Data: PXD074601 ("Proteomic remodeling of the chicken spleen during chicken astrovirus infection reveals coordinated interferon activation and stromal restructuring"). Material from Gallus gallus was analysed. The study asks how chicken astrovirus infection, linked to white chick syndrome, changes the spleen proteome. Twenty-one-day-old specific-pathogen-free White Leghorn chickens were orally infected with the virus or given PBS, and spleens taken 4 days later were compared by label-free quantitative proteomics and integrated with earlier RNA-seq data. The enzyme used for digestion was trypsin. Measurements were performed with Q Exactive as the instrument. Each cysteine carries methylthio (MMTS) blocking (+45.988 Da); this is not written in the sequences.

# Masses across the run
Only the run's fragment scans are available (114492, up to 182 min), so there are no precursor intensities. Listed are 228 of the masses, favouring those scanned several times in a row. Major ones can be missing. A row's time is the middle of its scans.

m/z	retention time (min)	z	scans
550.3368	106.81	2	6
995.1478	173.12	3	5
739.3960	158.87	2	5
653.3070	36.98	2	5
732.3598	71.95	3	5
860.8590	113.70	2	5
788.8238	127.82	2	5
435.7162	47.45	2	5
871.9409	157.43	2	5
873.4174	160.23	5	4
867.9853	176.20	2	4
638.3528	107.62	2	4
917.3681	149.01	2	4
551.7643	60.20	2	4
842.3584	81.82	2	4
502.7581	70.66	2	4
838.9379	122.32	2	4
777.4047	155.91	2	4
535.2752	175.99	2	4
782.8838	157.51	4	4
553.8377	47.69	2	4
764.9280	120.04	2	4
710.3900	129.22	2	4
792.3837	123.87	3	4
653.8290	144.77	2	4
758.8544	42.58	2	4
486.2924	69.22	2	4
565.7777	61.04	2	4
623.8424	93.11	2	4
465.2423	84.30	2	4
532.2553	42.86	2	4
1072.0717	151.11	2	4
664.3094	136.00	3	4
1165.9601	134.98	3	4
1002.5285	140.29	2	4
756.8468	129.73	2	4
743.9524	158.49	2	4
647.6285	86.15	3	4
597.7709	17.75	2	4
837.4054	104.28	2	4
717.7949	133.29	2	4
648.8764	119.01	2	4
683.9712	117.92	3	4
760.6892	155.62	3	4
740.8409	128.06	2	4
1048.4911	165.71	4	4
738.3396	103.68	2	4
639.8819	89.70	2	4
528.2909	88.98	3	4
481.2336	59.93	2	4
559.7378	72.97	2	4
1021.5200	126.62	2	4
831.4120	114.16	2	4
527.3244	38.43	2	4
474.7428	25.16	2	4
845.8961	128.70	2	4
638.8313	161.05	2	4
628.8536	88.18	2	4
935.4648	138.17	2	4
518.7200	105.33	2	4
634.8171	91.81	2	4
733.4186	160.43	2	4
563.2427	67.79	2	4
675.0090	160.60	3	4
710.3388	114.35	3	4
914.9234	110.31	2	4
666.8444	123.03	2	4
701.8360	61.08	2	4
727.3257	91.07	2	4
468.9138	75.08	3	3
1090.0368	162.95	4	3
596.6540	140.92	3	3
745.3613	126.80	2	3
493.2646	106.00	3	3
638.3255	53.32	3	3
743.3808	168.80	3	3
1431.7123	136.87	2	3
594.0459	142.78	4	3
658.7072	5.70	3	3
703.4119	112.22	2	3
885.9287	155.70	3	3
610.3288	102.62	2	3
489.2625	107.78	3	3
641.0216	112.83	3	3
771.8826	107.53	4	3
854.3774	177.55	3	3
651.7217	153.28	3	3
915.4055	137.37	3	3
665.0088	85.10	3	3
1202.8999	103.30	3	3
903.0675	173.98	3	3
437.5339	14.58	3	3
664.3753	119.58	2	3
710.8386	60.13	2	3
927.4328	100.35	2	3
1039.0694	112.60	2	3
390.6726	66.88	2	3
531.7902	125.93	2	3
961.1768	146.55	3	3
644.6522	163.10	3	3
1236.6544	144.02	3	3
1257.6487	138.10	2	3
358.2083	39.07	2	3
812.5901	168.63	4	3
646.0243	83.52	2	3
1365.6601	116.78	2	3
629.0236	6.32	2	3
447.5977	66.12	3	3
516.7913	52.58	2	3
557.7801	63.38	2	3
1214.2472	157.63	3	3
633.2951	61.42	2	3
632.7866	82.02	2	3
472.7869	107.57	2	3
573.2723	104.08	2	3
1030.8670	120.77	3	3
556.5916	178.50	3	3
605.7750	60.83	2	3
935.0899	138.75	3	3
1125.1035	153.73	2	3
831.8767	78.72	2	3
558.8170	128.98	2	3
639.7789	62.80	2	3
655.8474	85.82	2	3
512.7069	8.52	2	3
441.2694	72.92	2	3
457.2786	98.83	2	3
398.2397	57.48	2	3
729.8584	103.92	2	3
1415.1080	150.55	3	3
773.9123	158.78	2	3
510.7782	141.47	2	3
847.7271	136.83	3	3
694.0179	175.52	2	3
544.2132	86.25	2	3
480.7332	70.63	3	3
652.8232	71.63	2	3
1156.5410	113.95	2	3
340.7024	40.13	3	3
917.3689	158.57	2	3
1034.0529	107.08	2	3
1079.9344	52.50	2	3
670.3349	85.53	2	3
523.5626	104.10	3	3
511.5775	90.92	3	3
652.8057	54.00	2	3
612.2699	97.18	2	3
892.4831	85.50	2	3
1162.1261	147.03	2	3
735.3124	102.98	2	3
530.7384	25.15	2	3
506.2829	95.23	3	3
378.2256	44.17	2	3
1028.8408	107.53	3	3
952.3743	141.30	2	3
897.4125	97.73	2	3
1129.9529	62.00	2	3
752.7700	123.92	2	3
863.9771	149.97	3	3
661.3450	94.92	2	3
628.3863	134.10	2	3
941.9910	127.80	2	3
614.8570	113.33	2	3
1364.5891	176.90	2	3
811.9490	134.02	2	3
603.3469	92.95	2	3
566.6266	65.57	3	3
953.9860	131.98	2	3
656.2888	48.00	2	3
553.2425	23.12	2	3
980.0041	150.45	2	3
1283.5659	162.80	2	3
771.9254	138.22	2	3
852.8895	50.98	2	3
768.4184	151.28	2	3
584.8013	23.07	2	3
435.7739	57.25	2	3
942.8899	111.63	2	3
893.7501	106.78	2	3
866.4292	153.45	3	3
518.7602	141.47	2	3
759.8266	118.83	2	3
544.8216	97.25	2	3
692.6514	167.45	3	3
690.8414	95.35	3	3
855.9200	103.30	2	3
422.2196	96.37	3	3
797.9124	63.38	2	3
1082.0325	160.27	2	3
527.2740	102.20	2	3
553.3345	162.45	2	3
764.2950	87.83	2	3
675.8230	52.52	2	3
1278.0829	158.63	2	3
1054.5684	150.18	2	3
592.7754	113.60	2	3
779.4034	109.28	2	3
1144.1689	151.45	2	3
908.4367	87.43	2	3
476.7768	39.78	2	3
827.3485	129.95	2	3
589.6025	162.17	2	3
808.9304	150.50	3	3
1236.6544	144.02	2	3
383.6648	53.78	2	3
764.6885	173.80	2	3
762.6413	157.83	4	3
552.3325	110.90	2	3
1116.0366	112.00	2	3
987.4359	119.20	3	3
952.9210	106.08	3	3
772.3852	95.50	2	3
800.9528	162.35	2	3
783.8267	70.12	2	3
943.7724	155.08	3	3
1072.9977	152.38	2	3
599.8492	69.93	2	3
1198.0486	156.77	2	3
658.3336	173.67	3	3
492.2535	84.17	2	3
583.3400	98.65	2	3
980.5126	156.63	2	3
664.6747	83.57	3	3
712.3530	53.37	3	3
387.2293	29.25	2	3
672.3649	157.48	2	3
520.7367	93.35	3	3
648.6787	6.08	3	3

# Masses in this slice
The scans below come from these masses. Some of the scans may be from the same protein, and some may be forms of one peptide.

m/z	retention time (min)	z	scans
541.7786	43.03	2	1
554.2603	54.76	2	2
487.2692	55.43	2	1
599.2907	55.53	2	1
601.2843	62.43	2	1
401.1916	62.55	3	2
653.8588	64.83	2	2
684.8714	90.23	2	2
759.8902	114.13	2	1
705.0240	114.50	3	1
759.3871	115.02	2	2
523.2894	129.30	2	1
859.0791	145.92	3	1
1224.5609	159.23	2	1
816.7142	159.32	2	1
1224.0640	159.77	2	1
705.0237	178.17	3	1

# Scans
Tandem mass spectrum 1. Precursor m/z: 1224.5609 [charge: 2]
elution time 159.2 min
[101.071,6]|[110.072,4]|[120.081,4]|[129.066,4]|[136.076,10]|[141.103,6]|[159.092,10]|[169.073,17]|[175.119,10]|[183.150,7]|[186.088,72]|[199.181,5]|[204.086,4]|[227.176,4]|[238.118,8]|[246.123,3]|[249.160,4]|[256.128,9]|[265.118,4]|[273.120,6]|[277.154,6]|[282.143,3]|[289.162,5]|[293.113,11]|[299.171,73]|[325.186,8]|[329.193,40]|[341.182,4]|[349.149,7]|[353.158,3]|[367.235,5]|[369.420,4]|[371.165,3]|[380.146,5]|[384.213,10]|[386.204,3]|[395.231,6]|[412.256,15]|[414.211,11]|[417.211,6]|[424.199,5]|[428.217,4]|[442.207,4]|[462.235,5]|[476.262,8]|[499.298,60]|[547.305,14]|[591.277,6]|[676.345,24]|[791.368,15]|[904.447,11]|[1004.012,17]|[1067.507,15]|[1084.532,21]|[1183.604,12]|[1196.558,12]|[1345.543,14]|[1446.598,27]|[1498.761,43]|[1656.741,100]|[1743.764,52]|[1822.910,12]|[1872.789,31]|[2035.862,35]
Call: GQLIYESPITCEYLDEAFPGR at M+1
Certainty: 90%
Peaks accounted for:
* 1656.741 = b14
* 299.171 = b3
* 186.088 = b2
* 1743.764 = y15
* 329.193 = y3
* 2035.862 = y17
* 1872.789 = y16
* 1446.598 = y12
* 676.345 = y6
* 791.368 = y7
* 412.256 = b4
* 1067.507 = y9
* 547.305 = y5
* 1345.543 = y11
* 1196.558 = y10
* 293.113 = int YE
* 904.447 = y8
* 136.076 = Y immonium
* 175.119 = y1
* 476.262 = y4
* 395.231 = b4-NH3
* 101.071 = Q immonium
* 277.154 = int IY
* 199.181 = int LI-CO
* 380.146 = int YES
* 227.176 = int LI
* 265.118 = int YE-CO
* 249.160 = int IY-CO
* 120.081 = F immonium
* 282.143 = b3-NH3

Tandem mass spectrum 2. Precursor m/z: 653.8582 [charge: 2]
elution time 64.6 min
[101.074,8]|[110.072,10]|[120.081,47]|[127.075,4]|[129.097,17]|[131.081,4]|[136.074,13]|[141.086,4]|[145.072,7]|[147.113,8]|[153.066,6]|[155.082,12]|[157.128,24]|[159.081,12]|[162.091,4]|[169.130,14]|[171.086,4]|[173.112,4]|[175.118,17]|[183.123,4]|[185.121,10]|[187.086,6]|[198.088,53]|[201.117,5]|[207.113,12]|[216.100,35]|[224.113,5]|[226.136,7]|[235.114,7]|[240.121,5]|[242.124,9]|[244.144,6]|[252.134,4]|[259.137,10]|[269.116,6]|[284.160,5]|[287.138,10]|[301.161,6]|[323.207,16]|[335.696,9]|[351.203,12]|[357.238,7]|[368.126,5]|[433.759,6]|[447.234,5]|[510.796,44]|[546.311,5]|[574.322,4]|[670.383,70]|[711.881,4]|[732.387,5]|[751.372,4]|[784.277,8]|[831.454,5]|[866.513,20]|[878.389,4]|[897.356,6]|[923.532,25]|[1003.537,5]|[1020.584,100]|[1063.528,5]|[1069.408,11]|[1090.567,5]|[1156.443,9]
Call: GSAAPGPVPEGVIR
Certainty: 90%
Peaks accounted for:
* 1020.584 = y10
* 670.383 = y6
* 198.088 = b3-H2O
* 510.796 = y10²⁺
* 216.100 = b3
* 923.532 = y9
* 866.513 = y8
* 175.118 = y1
* 351.203 = int PGPV
* 155.082 = int PG
* 287.138 = b4
* 433.759 = y8²⁺
* 546.311 = y11²⁺
* 252.134 = int PGP

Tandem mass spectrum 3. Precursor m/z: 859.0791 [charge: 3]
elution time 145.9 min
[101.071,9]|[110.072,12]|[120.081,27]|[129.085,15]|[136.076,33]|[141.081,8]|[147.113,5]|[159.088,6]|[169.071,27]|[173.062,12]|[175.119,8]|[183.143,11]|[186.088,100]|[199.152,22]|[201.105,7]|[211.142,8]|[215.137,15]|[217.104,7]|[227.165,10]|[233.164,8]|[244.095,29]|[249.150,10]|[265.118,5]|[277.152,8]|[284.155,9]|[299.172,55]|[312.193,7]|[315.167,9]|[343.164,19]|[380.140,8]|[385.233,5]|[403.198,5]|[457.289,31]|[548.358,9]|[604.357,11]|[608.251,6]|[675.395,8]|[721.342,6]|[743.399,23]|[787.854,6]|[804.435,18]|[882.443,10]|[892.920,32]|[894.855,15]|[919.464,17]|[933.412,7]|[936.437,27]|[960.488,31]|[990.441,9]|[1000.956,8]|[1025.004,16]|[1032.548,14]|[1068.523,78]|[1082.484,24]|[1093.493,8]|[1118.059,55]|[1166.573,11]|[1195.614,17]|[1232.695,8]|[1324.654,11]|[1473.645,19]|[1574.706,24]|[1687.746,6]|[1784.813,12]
Call: GQLIYESPITCEYLDEAFPGRK
Certainty: 99%
Peaks accounted for:
* 186.088 = b2
* 299.172 = b3
* 136.076 = Y immonium
* 892.920 = y15²⁺
* 457.289 = y4
* 120.081 = F immonium
* 936.437 = y16²⁺
* 1082.484 = y18²⁺
* 1574.706 = y13
* 1473.645 = y12
* 804.435 = y7
* 919.464 = y8
* 1195.614 = y10
* 215.137 = int IT
* 1032.548 = y9
* 604.357 = y5
* 1324.654 = y11
* 101.071 = Q immonium
* 1000.956 = y17²⁺
* 675.395 = y6
* 312.193 = int PIT
* 787.854 = y13²⁺
* 147.113 = y1
Probable second peptide in the scan: LFPASLNQEDMHGDSEYNIMFGPDICGPGTK (4+, m/z 858.13): y6 608.251, y7 721.342, y9 933.412, y10 990.441

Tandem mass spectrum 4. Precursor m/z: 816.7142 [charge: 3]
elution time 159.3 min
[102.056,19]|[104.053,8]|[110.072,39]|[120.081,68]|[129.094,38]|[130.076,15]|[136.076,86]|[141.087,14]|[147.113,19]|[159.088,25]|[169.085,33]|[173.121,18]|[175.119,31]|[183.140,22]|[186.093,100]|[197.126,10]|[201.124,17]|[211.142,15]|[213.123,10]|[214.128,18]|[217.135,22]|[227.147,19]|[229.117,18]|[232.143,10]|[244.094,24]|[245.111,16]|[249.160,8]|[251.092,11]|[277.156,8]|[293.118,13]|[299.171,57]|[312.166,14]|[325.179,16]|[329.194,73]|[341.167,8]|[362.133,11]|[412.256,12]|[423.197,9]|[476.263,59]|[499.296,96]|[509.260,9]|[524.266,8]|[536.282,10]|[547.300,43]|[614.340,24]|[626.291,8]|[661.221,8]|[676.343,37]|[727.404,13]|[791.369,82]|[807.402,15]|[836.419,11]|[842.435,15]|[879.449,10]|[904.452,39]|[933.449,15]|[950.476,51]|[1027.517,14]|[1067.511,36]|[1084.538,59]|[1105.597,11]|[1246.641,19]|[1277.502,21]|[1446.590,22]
Call: GQLIYESPITCEYLDEAFPGR at M+1
Certainty: 99%
Peaks accounted for:
* 136.076 = Y immonium
* 791.369 = y7
* 329.194 = y3
* 120.081 = F immonium
* 476.263 = y4
* 299.171 = b3
* 547.300 = y5
* 904.452 = y8
* 676.343 = y6
* 1067.511 = y9
* 175.119 = y1
* 102.056 = E immonium
* 312.166 = y3-NH3
* 412.256 = b4
* 232.143 = y2

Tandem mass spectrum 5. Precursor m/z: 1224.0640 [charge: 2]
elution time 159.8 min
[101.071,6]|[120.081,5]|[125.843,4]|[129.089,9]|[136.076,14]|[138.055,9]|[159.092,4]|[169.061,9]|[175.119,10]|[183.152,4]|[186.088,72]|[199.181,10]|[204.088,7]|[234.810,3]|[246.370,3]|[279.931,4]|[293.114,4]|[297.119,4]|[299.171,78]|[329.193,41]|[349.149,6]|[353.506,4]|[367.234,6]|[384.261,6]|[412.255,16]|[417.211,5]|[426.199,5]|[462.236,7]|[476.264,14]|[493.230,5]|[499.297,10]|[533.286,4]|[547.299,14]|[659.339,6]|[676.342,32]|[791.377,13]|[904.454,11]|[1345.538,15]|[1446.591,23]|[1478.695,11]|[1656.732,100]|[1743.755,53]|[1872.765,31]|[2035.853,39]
Against scan 3, the neutral mass is about 128.10 Da lighter. The peaks in common include scan 3's b2 and b3. Moved by the same mass: scan 3's y4 to 329.193 (y3 here), y5 to 476.264 (y4 here), y6 to 547.299 (y5 here), y7 to 676.342 (y6 here), y8 to 791.377 (y7 here).
Call: GQLIYESPITCEYLDEAFPGR
Certainty: 99%
Peaks accounted for:
* 299.171 = b3
* 186.088 = b2
* 1743.755 = y15
* 329.193 = y3
* 2035.853 = y17
* 676.342 = y6
* 1446.591 = y12
* 412.255 = b4
* 1345.538 = y11
* 476.264 = y4
* 547.299 = y5
* 136.076 = Y immonium
* 791.377 = y7
* 904.454 = y8
* 175.119 = y1
* 169.061 = b2-NH3
* 384.261 = a4
* 101.071 = Q immonium
* 120.081 = F immonium
* 493.230 = int IYES
* 293.114 = int YE

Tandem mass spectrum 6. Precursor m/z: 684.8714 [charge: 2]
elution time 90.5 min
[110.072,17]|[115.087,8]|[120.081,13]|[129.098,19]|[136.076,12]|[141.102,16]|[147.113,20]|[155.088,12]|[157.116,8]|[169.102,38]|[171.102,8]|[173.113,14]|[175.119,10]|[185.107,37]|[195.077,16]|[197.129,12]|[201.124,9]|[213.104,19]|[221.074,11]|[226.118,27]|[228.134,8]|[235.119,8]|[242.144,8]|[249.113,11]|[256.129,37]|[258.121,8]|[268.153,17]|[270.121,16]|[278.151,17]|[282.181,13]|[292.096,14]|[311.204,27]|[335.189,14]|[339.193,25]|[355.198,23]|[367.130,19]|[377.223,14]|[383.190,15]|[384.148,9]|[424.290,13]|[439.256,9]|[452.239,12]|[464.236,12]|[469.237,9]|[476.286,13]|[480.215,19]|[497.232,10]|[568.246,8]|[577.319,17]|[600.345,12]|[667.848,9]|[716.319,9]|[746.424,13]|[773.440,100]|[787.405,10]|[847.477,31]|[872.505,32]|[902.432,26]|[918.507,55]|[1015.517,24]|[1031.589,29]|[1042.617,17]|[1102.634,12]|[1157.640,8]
Call: NPDGLVPVLETSK
Certainty: 99%
Peaks accounted for:
* 773.440 = y7
* 872.505 = y8
* 147.113 = y1
* 367.130 = b4-NH3
* 480.215 = b5-NH3
* 577.319 = y5
* 1042.617 = y10
* 195.077 = b2-NH3
* 383.190 = int PDGL
* 335.189 = y3
* 464.236 = y4
* 497.232 = b5
* 439.256 = int PVLE
* 469.237 = a5
* 384.148 = b4
* 1157.640 = y11

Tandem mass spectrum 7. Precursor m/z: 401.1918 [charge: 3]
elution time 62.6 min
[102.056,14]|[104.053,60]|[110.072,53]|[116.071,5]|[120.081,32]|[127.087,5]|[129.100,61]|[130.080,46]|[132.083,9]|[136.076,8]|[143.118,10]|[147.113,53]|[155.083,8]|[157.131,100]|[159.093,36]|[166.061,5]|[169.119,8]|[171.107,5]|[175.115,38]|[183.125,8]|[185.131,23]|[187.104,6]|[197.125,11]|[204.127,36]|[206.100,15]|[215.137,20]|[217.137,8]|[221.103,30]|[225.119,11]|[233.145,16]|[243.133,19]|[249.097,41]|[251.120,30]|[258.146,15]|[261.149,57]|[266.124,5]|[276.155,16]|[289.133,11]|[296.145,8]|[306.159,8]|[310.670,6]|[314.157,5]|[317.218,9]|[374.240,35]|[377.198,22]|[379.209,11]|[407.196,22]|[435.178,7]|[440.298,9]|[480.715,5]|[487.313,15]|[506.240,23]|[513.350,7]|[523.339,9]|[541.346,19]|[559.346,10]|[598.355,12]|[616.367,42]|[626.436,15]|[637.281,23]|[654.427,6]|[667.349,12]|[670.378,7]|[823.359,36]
Call: LQHWMEAMR
Certainty: 99%
Peaks accounted for:
* 104.053 = M immonium
* 110.072 = H immonium
* 159.093 = W immonium
* 823.359 = y6
* 506.240 = y4
* 637.281 = y5
* 377.198 = y3
* 102.056 = E immonium
* 289.133 = y2-NH3
* 379.209 = b3
* 306.159 = y2
* 480.715 = y7²⁺

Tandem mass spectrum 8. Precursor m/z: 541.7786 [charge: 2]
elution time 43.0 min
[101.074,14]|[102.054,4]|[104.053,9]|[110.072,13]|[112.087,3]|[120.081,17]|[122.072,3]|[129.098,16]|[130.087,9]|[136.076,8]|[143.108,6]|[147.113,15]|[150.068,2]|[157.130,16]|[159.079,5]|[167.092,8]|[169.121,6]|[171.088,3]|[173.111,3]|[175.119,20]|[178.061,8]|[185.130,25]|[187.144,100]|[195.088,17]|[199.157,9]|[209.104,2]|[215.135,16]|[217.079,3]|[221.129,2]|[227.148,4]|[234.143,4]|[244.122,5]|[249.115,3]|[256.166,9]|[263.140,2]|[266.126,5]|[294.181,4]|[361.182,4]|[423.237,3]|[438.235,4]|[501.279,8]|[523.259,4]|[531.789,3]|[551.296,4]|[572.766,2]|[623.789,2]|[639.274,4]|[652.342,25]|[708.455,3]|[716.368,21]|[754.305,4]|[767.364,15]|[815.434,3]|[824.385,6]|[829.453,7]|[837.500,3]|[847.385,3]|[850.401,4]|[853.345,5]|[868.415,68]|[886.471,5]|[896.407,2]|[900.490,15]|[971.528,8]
Call: TITDTQTFR
Certainty: 99%
Peaks accounted for:
* 187.144 = a2
* 868.415 = y7
* 652.342 = y5
* 175.119 = y1
* 120.081 = F immonium
* 767.364 = y6
* 551.296 = y4
* 850.401 = y7-H2O
* 423.237 = y3
* 112.087 = R-NH3 immonium

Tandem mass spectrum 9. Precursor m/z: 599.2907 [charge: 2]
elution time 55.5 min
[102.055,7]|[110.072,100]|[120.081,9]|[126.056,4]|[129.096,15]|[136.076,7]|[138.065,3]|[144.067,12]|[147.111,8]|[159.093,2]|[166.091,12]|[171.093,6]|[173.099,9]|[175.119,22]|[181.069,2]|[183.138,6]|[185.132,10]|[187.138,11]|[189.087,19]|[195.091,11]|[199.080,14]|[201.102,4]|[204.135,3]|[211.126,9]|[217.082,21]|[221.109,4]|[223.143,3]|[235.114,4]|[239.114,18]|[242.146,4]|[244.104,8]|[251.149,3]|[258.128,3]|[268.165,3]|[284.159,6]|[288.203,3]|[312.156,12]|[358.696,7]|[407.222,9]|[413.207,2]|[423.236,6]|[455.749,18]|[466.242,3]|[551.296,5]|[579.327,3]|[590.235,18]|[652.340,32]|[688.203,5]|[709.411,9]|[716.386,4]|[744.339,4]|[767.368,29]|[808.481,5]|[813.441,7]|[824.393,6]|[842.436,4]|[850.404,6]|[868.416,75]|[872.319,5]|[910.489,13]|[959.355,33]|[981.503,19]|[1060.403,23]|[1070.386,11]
Compared with scan 8, this peptide measures about 115.02 Da heavier. Shared peaks include that scan's y1, y3, y4, y5, y6 and y7.
Call: DTITDTQTFR
Certainty: 99%
Peaks accounted for:
* 868.416 = y7
* 652.340 = y5
* 767.368 = y6
* 175.119 = y1
* 217.082 = b2
* 189.087 = a2
* 981.503 = y8
* 312.156 = b3-H2O
* 120.081 = F immonium
* 850.404 = y7-H2O
* 423.236 = y3
* 551.296 = y4
* 413.207 = b4-H2O
Probable second peptide in the scan: HTSALCNTCR (2+, m/z 599.23): b2 239.114, y5 688.203, y7 872.319, y8 959.355, y9 1060.403

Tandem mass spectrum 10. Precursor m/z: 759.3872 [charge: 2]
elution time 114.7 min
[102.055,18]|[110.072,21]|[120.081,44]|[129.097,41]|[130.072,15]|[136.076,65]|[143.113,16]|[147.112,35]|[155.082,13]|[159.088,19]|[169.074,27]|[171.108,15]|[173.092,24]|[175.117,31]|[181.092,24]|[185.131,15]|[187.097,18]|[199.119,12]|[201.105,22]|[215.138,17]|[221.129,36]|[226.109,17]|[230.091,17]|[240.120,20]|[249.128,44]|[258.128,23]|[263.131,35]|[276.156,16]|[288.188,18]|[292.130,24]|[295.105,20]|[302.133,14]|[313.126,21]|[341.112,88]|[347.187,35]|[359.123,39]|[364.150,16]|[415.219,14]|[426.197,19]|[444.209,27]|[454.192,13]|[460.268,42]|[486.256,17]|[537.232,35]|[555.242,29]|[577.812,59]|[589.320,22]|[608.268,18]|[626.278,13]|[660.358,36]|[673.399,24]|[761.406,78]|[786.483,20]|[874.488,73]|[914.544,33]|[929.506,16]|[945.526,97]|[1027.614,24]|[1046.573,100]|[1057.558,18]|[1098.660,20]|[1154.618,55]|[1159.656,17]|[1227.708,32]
Call: EGGDLTALTAELAEK
Certainty: 99%
Peaks accounted for:
* 1046.573 = y10
* 945.526 = y9
* 341.112 = b4-H2O
* 761.406 = y7
* 874.488 = y8
* 359.123 = b4
* 660.358 = y6
* 147.112 = y1
* 555.242 = b6-H2O
* 589.320 = y5
* 102.055 = a1
* 1159.656 = y11
* 276.156 = y2
* 302.133 = int TAE
* 415.219 = int LTAE
* 454.192 = b5-H2O
* 626.278 = b7-H2O
Probable second peptide in the scan: YQEALQLGSQLLR (2+, m/z 759.92): b2 292.130, y6 673.399, y7 786.483, y8 914.544, y10 1098.660, y11 1227.708

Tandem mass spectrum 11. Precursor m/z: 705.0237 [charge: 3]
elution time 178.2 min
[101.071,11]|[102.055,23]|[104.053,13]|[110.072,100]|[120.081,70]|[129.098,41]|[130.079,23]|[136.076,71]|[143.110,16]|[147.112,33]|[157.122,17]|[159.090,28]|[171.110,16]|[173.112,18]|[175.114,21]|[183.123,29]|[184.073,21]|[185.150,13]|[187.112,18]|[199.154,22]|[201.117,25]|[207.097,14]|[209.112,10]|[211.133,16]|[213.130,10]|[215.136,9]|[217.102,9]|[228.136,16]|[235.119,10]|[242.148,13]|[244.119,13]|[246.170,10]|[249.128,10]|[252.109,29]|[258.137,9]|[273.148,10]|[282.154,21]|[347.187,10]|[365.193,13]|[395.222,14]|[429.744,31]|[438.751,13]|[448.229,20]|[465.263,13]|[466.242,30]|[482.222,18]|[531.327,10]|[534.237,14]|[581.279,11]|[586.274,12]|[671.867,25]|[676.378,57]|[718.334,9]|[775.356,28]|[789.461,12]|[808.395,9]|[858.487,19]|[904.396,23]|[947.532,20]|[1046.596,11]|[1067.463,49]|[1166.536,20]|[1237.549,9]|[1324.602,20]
Call: HNITPLLSAVYEGHVSCVK
Certainty: 99%
Peaks accounted for:
* 110.072 = H immonium
* 136.076 = Y immonium
* 676.378 = b6
* 1067.463 = y9
* 147.112 = y1
* 429.744 = b8-H2O²⁺
* 466.242 = b4
* 252.109 = b2
* 775.356 = y7
* 904.396 = y8
* 102.055 = E immonium
* 282.154 = b5²⁺
* 947.532 = b9
* 1166.536 = y10
* 448.229 = b4-H2O
* 1324.602 = y12
* 858.487 = b8-H2O
* 228.136 = int NI
* 534.237 = y9²⁺
* 438.751 = b8²⁺
* 365.193 = b3
* 465.263 = b9-H2O²⁺
* 789.461 = b7
* 581.279 = y5
* 1046.596 = b10
* 273.148 = b5-H2O²⁺
* 347.187 = b3-H2O
* 718.334 = y6

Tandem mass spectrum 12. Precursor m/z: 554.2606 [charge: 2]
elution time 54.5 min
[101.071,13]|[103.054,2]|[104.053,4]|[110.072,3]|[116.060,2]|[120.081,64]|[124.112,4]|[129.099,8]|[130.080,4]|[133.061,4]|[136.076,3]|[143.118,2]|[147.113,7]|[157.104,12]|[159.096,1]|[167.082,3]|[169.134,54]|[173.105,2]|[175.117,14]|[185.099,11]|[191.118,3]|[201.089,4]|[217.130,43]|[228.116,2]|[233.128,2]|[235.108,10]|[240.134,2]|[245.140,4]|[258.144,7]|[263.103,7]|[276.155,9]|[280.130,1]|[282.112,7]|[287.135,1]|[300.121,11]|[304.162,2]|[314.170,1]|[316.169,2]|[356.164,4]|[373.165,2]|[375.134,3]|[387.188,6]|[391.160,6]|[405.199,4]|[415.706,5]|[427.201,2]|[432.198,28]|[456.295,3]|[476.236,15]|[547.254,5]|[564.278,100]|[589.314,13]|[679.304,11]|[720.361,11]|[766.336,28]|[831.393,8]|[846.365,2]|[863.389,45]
Call: LMPSDPYER
Certainty: 95%
Peaks accounted for:
* 564.278 = y4
* 863.389 = y7
* 766.336 = y6
* 432.198 = y7²⁺
* 175.117 = y1
* 679.304 = y5
* 300.121 = int PSD
* 547.254 = y4-NH3
* 104.053 = M immonium
* 136.076 = Y immonium
* 846.365 = y7-NH3
* 304.162 = y2
* 287.135 = y2-NH3

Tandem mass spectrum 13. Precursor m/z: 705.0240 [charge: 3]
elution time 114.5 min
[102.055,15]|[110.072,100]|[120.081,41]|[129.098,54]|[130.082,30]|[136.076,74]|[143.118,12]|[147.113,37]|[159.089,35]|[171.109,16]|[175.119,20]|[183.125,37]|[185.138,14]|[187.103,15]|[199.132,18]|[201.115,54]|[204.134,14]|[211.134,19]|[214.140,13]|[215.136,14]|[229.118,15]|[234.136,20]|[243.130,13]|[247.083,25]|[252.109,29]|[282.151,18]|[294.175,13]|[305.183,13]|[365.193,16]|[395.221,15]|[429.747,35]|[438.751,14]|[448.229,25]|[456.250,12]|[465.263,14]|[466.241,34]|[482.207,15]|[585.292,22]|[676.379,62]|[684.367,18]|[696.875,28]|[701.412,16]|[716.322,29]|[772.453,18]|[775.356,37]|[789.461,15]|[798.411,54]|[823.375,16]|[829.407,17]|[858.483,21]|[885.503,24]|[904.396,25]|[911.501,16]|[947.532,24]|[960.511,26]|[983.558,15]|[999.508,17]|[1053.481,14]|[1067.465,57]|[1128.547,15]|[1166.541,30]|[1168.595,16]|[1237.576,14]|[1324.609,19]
Same precursor as scan 11, but 64 min earlier. Recurring here: scan 11's b8²⁺, b9, y1, y7, y8, y9, y10 and y12.
Call: HNITPLLSAVYEGHVSCVK
Certainty: 99%
Peaks accounted for:
* 110.072 = H immonium
* 136.076 = Y immonium
* 676.379 = b6
* 1067.465 = y9
* 775.356 = y7
* 147.113 = y1
* 429.747 = b8-H2O²⁺
* 466.241 = b4
* 1166.541 = y10
* 252.109 = b2
* 904.396 = y8
* 448.229 = b4-H2O
* 947.532 = b9
* 858.483 = b8-H2O
* 1324.609 = y12
* 282.151 = b5²⁺
* 365.193 = b3
* 482.207 = y4
* 102.055 = E immonium
* 789.461 = b7
* 465.263 = b9-H2O²⁺
* 438.751 = b8²⁺
* 1237.576 = y11
Probable second peptide in the scan: ERVEAVNLAEGIIHDTESK (3+, m/z 704.03): b6 684.367, y6 716.322, b7 798.411, y7 829.407, b8 911.501, y9 999.508, y10 1128.547, b11 1168.595

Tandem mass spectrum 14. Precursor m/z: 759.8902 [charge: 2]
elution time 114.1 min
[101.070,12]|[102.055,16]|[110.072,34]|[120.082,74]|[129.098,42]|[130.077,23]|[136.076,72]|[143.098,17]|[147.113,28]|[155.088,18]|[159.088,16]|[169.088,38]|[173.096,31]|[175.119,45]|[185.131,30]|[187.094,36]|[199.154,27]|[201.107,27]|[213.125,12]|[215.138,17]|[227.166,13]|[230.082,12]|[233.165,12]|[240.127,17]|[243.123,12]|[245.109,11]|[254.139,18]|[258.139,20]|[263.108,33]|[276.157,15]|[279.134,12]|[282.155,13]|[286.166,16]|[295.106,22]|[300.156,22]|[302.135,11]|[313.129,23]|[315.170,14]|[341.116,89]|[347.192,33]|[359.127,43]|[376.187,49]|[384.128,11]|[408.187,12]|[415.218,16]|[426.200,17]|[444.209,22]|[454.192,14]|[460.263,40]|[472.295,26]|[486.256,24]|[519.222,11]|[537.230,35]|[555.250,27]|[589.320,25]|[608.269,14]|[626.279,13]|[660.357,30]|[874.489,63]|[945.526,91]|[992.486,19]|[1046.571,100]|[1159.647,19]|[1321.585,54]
Call: EGGDLTALTAELAEK at M+1
Certainty: 99%
Peaks accounted for:
* 1046.571 = y10
* 945.526 = y9
* 874.489 = y8
* 347.192 = y3
* 660.357 = y6
* 147.113 = y1
* 589.320 = y5
* 415.218 = int LTAE
* 102.055 = a1
* 276.157 = y2
* 454.192 = b5-H2O
* 626.279 = b7-H2O
* 302.135 = int TAE

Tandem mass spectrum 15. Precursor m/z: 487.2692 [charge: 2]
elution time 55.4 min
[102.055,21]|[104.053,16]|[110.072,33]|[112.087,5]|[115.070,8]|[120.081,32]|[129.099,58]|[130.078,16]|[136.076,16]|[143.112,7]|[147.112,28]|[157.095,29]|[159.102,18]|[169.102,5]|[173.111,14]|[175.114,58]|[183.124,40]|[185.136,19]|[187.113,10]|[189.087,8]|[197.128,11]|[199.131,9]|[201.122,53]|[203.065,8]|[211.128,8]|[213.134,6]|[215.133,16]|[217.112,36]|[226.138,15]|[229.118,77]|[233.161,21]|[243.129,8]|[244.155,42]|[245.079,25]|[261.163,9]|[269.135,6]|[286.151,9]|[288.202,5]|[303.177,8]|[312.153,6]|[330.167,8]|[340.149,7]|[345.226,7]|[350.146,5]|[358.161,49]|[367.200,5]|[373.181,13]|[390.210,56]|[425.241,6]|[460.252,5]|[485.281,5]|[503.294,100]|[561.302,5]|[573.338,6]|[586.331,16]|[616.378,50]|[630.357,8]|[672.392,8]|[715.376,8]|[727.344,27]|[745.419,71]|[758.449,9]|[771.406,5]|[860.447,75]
Call: LDEILSQR
Certainty: 99%
Peaks accounted for:
* 503.294 = y4
* 229.118 = b2
* 860.447 = y7
* 745.419 = y6
* 390.210 = y3
* 201.122 = a2
* 616.378 = y5
* 358.161 = b3
* 245.079 = int DE
* 102.055 = E immonium
* 373.181 = y3-NH3
* 286.151 = y2-NH3
* 303.177 = y2
* 330.167 = a3
* 340.149 = b3-H2O
* 112.087 = R-NH3 immonium
* 485.281 = y4-H2O

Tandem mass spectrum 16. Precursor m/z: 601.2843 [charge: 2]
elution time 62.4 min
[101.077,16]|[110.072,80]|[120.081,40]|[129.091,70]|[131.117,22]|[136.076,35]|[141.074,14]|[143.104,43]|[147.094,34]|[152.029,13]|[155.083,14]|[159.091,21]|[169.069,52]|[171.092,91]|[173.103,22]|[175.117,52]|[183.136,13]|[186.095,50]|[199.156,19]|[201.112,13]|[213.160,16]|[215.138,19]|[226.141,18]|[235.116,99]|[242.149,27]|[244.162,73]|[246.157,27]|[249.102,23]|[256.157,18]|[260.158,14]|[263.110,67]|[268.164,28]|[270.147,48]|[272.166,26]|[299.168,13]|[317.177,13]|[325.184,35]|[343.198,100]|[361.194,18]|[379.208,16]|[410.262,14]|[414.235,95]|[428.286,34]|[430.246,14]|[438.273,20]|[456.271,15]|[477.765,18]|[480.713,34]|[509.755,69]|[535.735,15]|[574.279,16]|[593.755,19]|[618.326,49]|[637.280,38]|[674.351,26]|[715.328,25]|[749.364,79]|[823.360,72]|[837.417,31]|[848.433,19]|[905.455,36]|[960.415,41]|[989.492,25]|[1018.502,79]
Same neutral mass as scan 7, at another charge and at about the same time. Recurring here: that scan's b3, y5, y6 and y7²⁺.
Call: LQHWMEAMR
Certainty: 99%
Peaks accounted for:
* 110.072 = H immonium
* 823.360 = y6
* 175.117 = y1
* 960.415 = y7
* 637.280 = y5
* 480.713 = y7²⁺
* 242.149 = b2
* 159.091 = W immonium
* 361.194 = b3-H2O
* 379.208 = b3
* 535.735 = y8-H2O²⁺

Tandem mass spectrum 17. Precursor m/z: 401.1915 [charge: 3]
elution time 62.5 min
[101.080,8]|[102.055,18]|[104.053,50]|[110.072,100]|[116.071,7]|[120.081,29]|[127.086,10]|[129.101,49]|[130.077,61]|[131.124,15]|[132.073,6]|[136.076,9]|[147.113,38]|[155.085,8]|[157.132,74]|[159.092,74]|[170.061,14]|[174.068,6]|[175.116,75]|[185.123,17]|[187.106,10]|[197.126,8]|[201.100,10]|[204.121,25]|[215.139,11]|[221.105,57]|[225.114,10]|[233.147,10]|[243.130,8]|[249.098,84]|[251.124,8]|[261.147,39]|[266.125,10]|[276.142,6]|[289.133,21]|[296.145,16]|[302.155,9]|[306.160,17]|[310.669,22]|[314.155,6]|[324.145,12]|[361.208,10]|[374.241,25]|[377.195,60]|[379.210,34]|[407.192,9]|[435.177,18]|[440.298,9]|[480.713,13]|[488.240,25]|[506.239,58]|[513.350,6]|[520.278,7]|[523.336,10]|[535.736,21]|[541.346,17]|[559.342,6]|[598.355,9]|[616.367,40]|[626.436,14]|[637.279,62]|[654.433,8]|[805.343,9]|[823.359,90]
Same precursor as scan 7 and at about the same time. Recurring here: that scan's b3, y2, y3, y4, y5, y6 and y7²⁺.
Call: LQHWMEAMR
Certainty: 99%
Peaks accounted for:
* 110.072 = H immonium
* 823.359 = y6
* 159.092 = W immonium
* 637.279 = y5
* 377.195 = y3
* 506.239 = y4
* 104.053 = M immonium
* 379.210 = b3
* 535.736 = y8-H2O²⁺
* 289.133 = y2-NH3
* 102.055 = E immonium
* 306.160 = y2
* 480.713 = y7²⁺
* 324.145 = int HW
* 266.125 = int QH
* 805.343 = y6-H2O

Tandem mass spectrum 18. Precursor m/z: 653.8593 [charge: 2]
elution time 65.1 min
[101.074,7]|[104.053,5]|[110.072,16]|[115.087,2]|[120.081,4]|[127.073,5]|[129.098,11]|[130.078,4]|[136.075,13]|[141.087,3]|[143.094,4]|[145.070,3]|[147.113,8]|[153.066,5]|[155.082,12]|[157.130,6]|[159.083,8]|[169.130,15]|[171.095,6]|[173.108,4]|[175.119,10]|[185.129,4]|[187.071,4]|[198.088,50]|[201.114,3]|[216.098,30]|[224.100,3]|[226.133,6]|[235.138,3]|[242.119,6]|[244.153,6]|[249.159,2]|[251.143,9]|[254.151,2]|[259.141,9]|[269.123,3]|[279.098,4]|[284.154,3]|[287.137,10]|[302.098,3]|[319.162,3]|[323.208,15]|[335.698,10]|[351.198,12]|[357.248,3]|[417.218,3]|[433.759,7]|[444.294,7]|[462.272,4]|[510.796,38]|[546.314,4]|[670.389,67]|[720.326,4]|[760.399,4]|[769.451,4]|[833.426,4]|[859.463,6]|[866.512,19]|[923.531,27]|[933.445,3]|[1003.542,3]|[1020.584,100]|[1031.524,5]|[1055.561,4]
Same precursor as scan 2. Recurring here: scan 2's y1, y6, y8, y8²⁺, y9, y10, y10²⁺ and y11²⁺.
Call: GSAAPGPVPEGVIR
Certainty: 99%
Peaks accounted for:
* 1020.584 = y10
* 670.389 = y6
* 198.088 = b3-H2O
* 510.796 = y10²⁺
* 216.098 = b3
* 923.531 = y9
* 866.512 = y8
* 155.082 = int PG
* 175.119 = y1
* 287.137 = b4
* 259.141 = a4
* 444.294 = y4
* 433.759 = y8²⁺
* 546.314 = y11²⁺
* 187.071 = int EG
* 769.451 = y7
* 462.272 = y9²⁺
* 269.123 = b4-H2O
* 254.151 = int GPV

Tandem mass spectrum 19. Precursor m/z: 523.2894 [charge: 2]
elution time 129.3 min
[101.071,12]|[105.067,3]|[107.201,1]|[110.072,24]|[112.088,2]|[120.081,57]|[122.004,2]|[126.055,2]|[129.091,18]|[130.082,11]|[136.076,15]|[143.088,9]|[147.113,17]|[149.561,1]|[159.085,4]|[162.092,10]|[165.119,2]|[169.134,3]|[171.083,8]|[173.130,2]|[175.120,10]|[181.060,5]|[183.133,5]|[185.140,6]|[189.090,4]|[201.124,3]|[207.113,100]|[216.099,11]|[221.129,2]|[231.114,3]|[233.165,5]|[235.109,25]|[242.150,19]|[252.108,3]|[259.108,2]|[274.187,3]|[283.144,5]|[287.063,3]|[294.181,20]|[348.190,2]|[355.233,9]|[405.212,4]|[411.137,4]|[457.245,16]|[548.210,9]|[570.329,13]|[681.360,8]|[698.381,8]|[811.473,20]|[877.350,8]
Call: SFLQLYFK
Certainty: 99%
Peaks accounted for:
* 207.113 = a2
* 120.081 = F immonium
* 235.109 = b2
* 811.473 = y6
* 294.181 = y2
* 242.150 = int LQ
* 147.113 = y1
* 457.245 = y3
* 136.076 = Y immonium
* 570.329 = y4
* 101.071 = Q immonium
* 355.233 = int LQL
* 698.381 = y5
* 681.360 = y5-NH3
* 405.212 = int QLY
* 348.190 = b3

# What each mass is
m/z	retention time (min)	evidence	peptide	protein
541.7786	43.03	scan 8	TITDTQTFR	GSTO2
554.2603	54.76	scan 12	LMPSDPYER	GSTO2
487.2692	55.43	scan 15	LDEILSQR	GSTO2
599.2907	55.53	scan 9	DTITDTQTFR	GSTO2
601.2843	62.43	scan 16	LQHWMEAMR	GSTO2
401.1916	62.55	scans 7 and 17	LQHWMEAMR	GSTO2
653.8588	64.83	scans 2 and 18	GSAAPGPVPEGVIR	GSTO2
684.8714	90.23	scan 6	NPDGLVPVLETSK	GSTO2
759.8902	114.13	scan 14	EGGDLTALTAELAEK at M+1	GSTO2
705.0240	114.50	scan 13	HNITPLLSAVYEGHVSCVK	MTPN
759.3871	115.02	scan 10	EGGDLTALTAELAEK	GSTO2
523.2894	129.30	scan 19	SFLQLYFK	GSTO2
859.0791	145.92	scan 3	GQLIYESPITCEYLDEAFPGRK	GSTO2
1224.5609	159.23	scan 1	GQLIYESPITCEYLDEAFPGR at M+1	GSTO2
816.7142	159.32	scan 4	GQLIYESPITCEYLDEAFPGR at M+1	GSTO2
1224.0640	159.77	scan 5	GQLIYESPITCEYLDEAFPGR	GSTO2
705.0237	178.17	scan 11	HNITPLLSAVYEGHVSCVK	MTPN

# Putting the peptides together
- Scans 1, 2, 3, 4, 5, 6, 7, 8, 9, 10, 12, 14, 15, 16, 17, 18 and 19: 11 peptides of Glutathione S-transferase omega (GSTO2, A0A8V0ZJE0). These scans cover residues 12-25, 67-110, 133-147, 151-158, 197-205 and 212-229 of its 239 residues.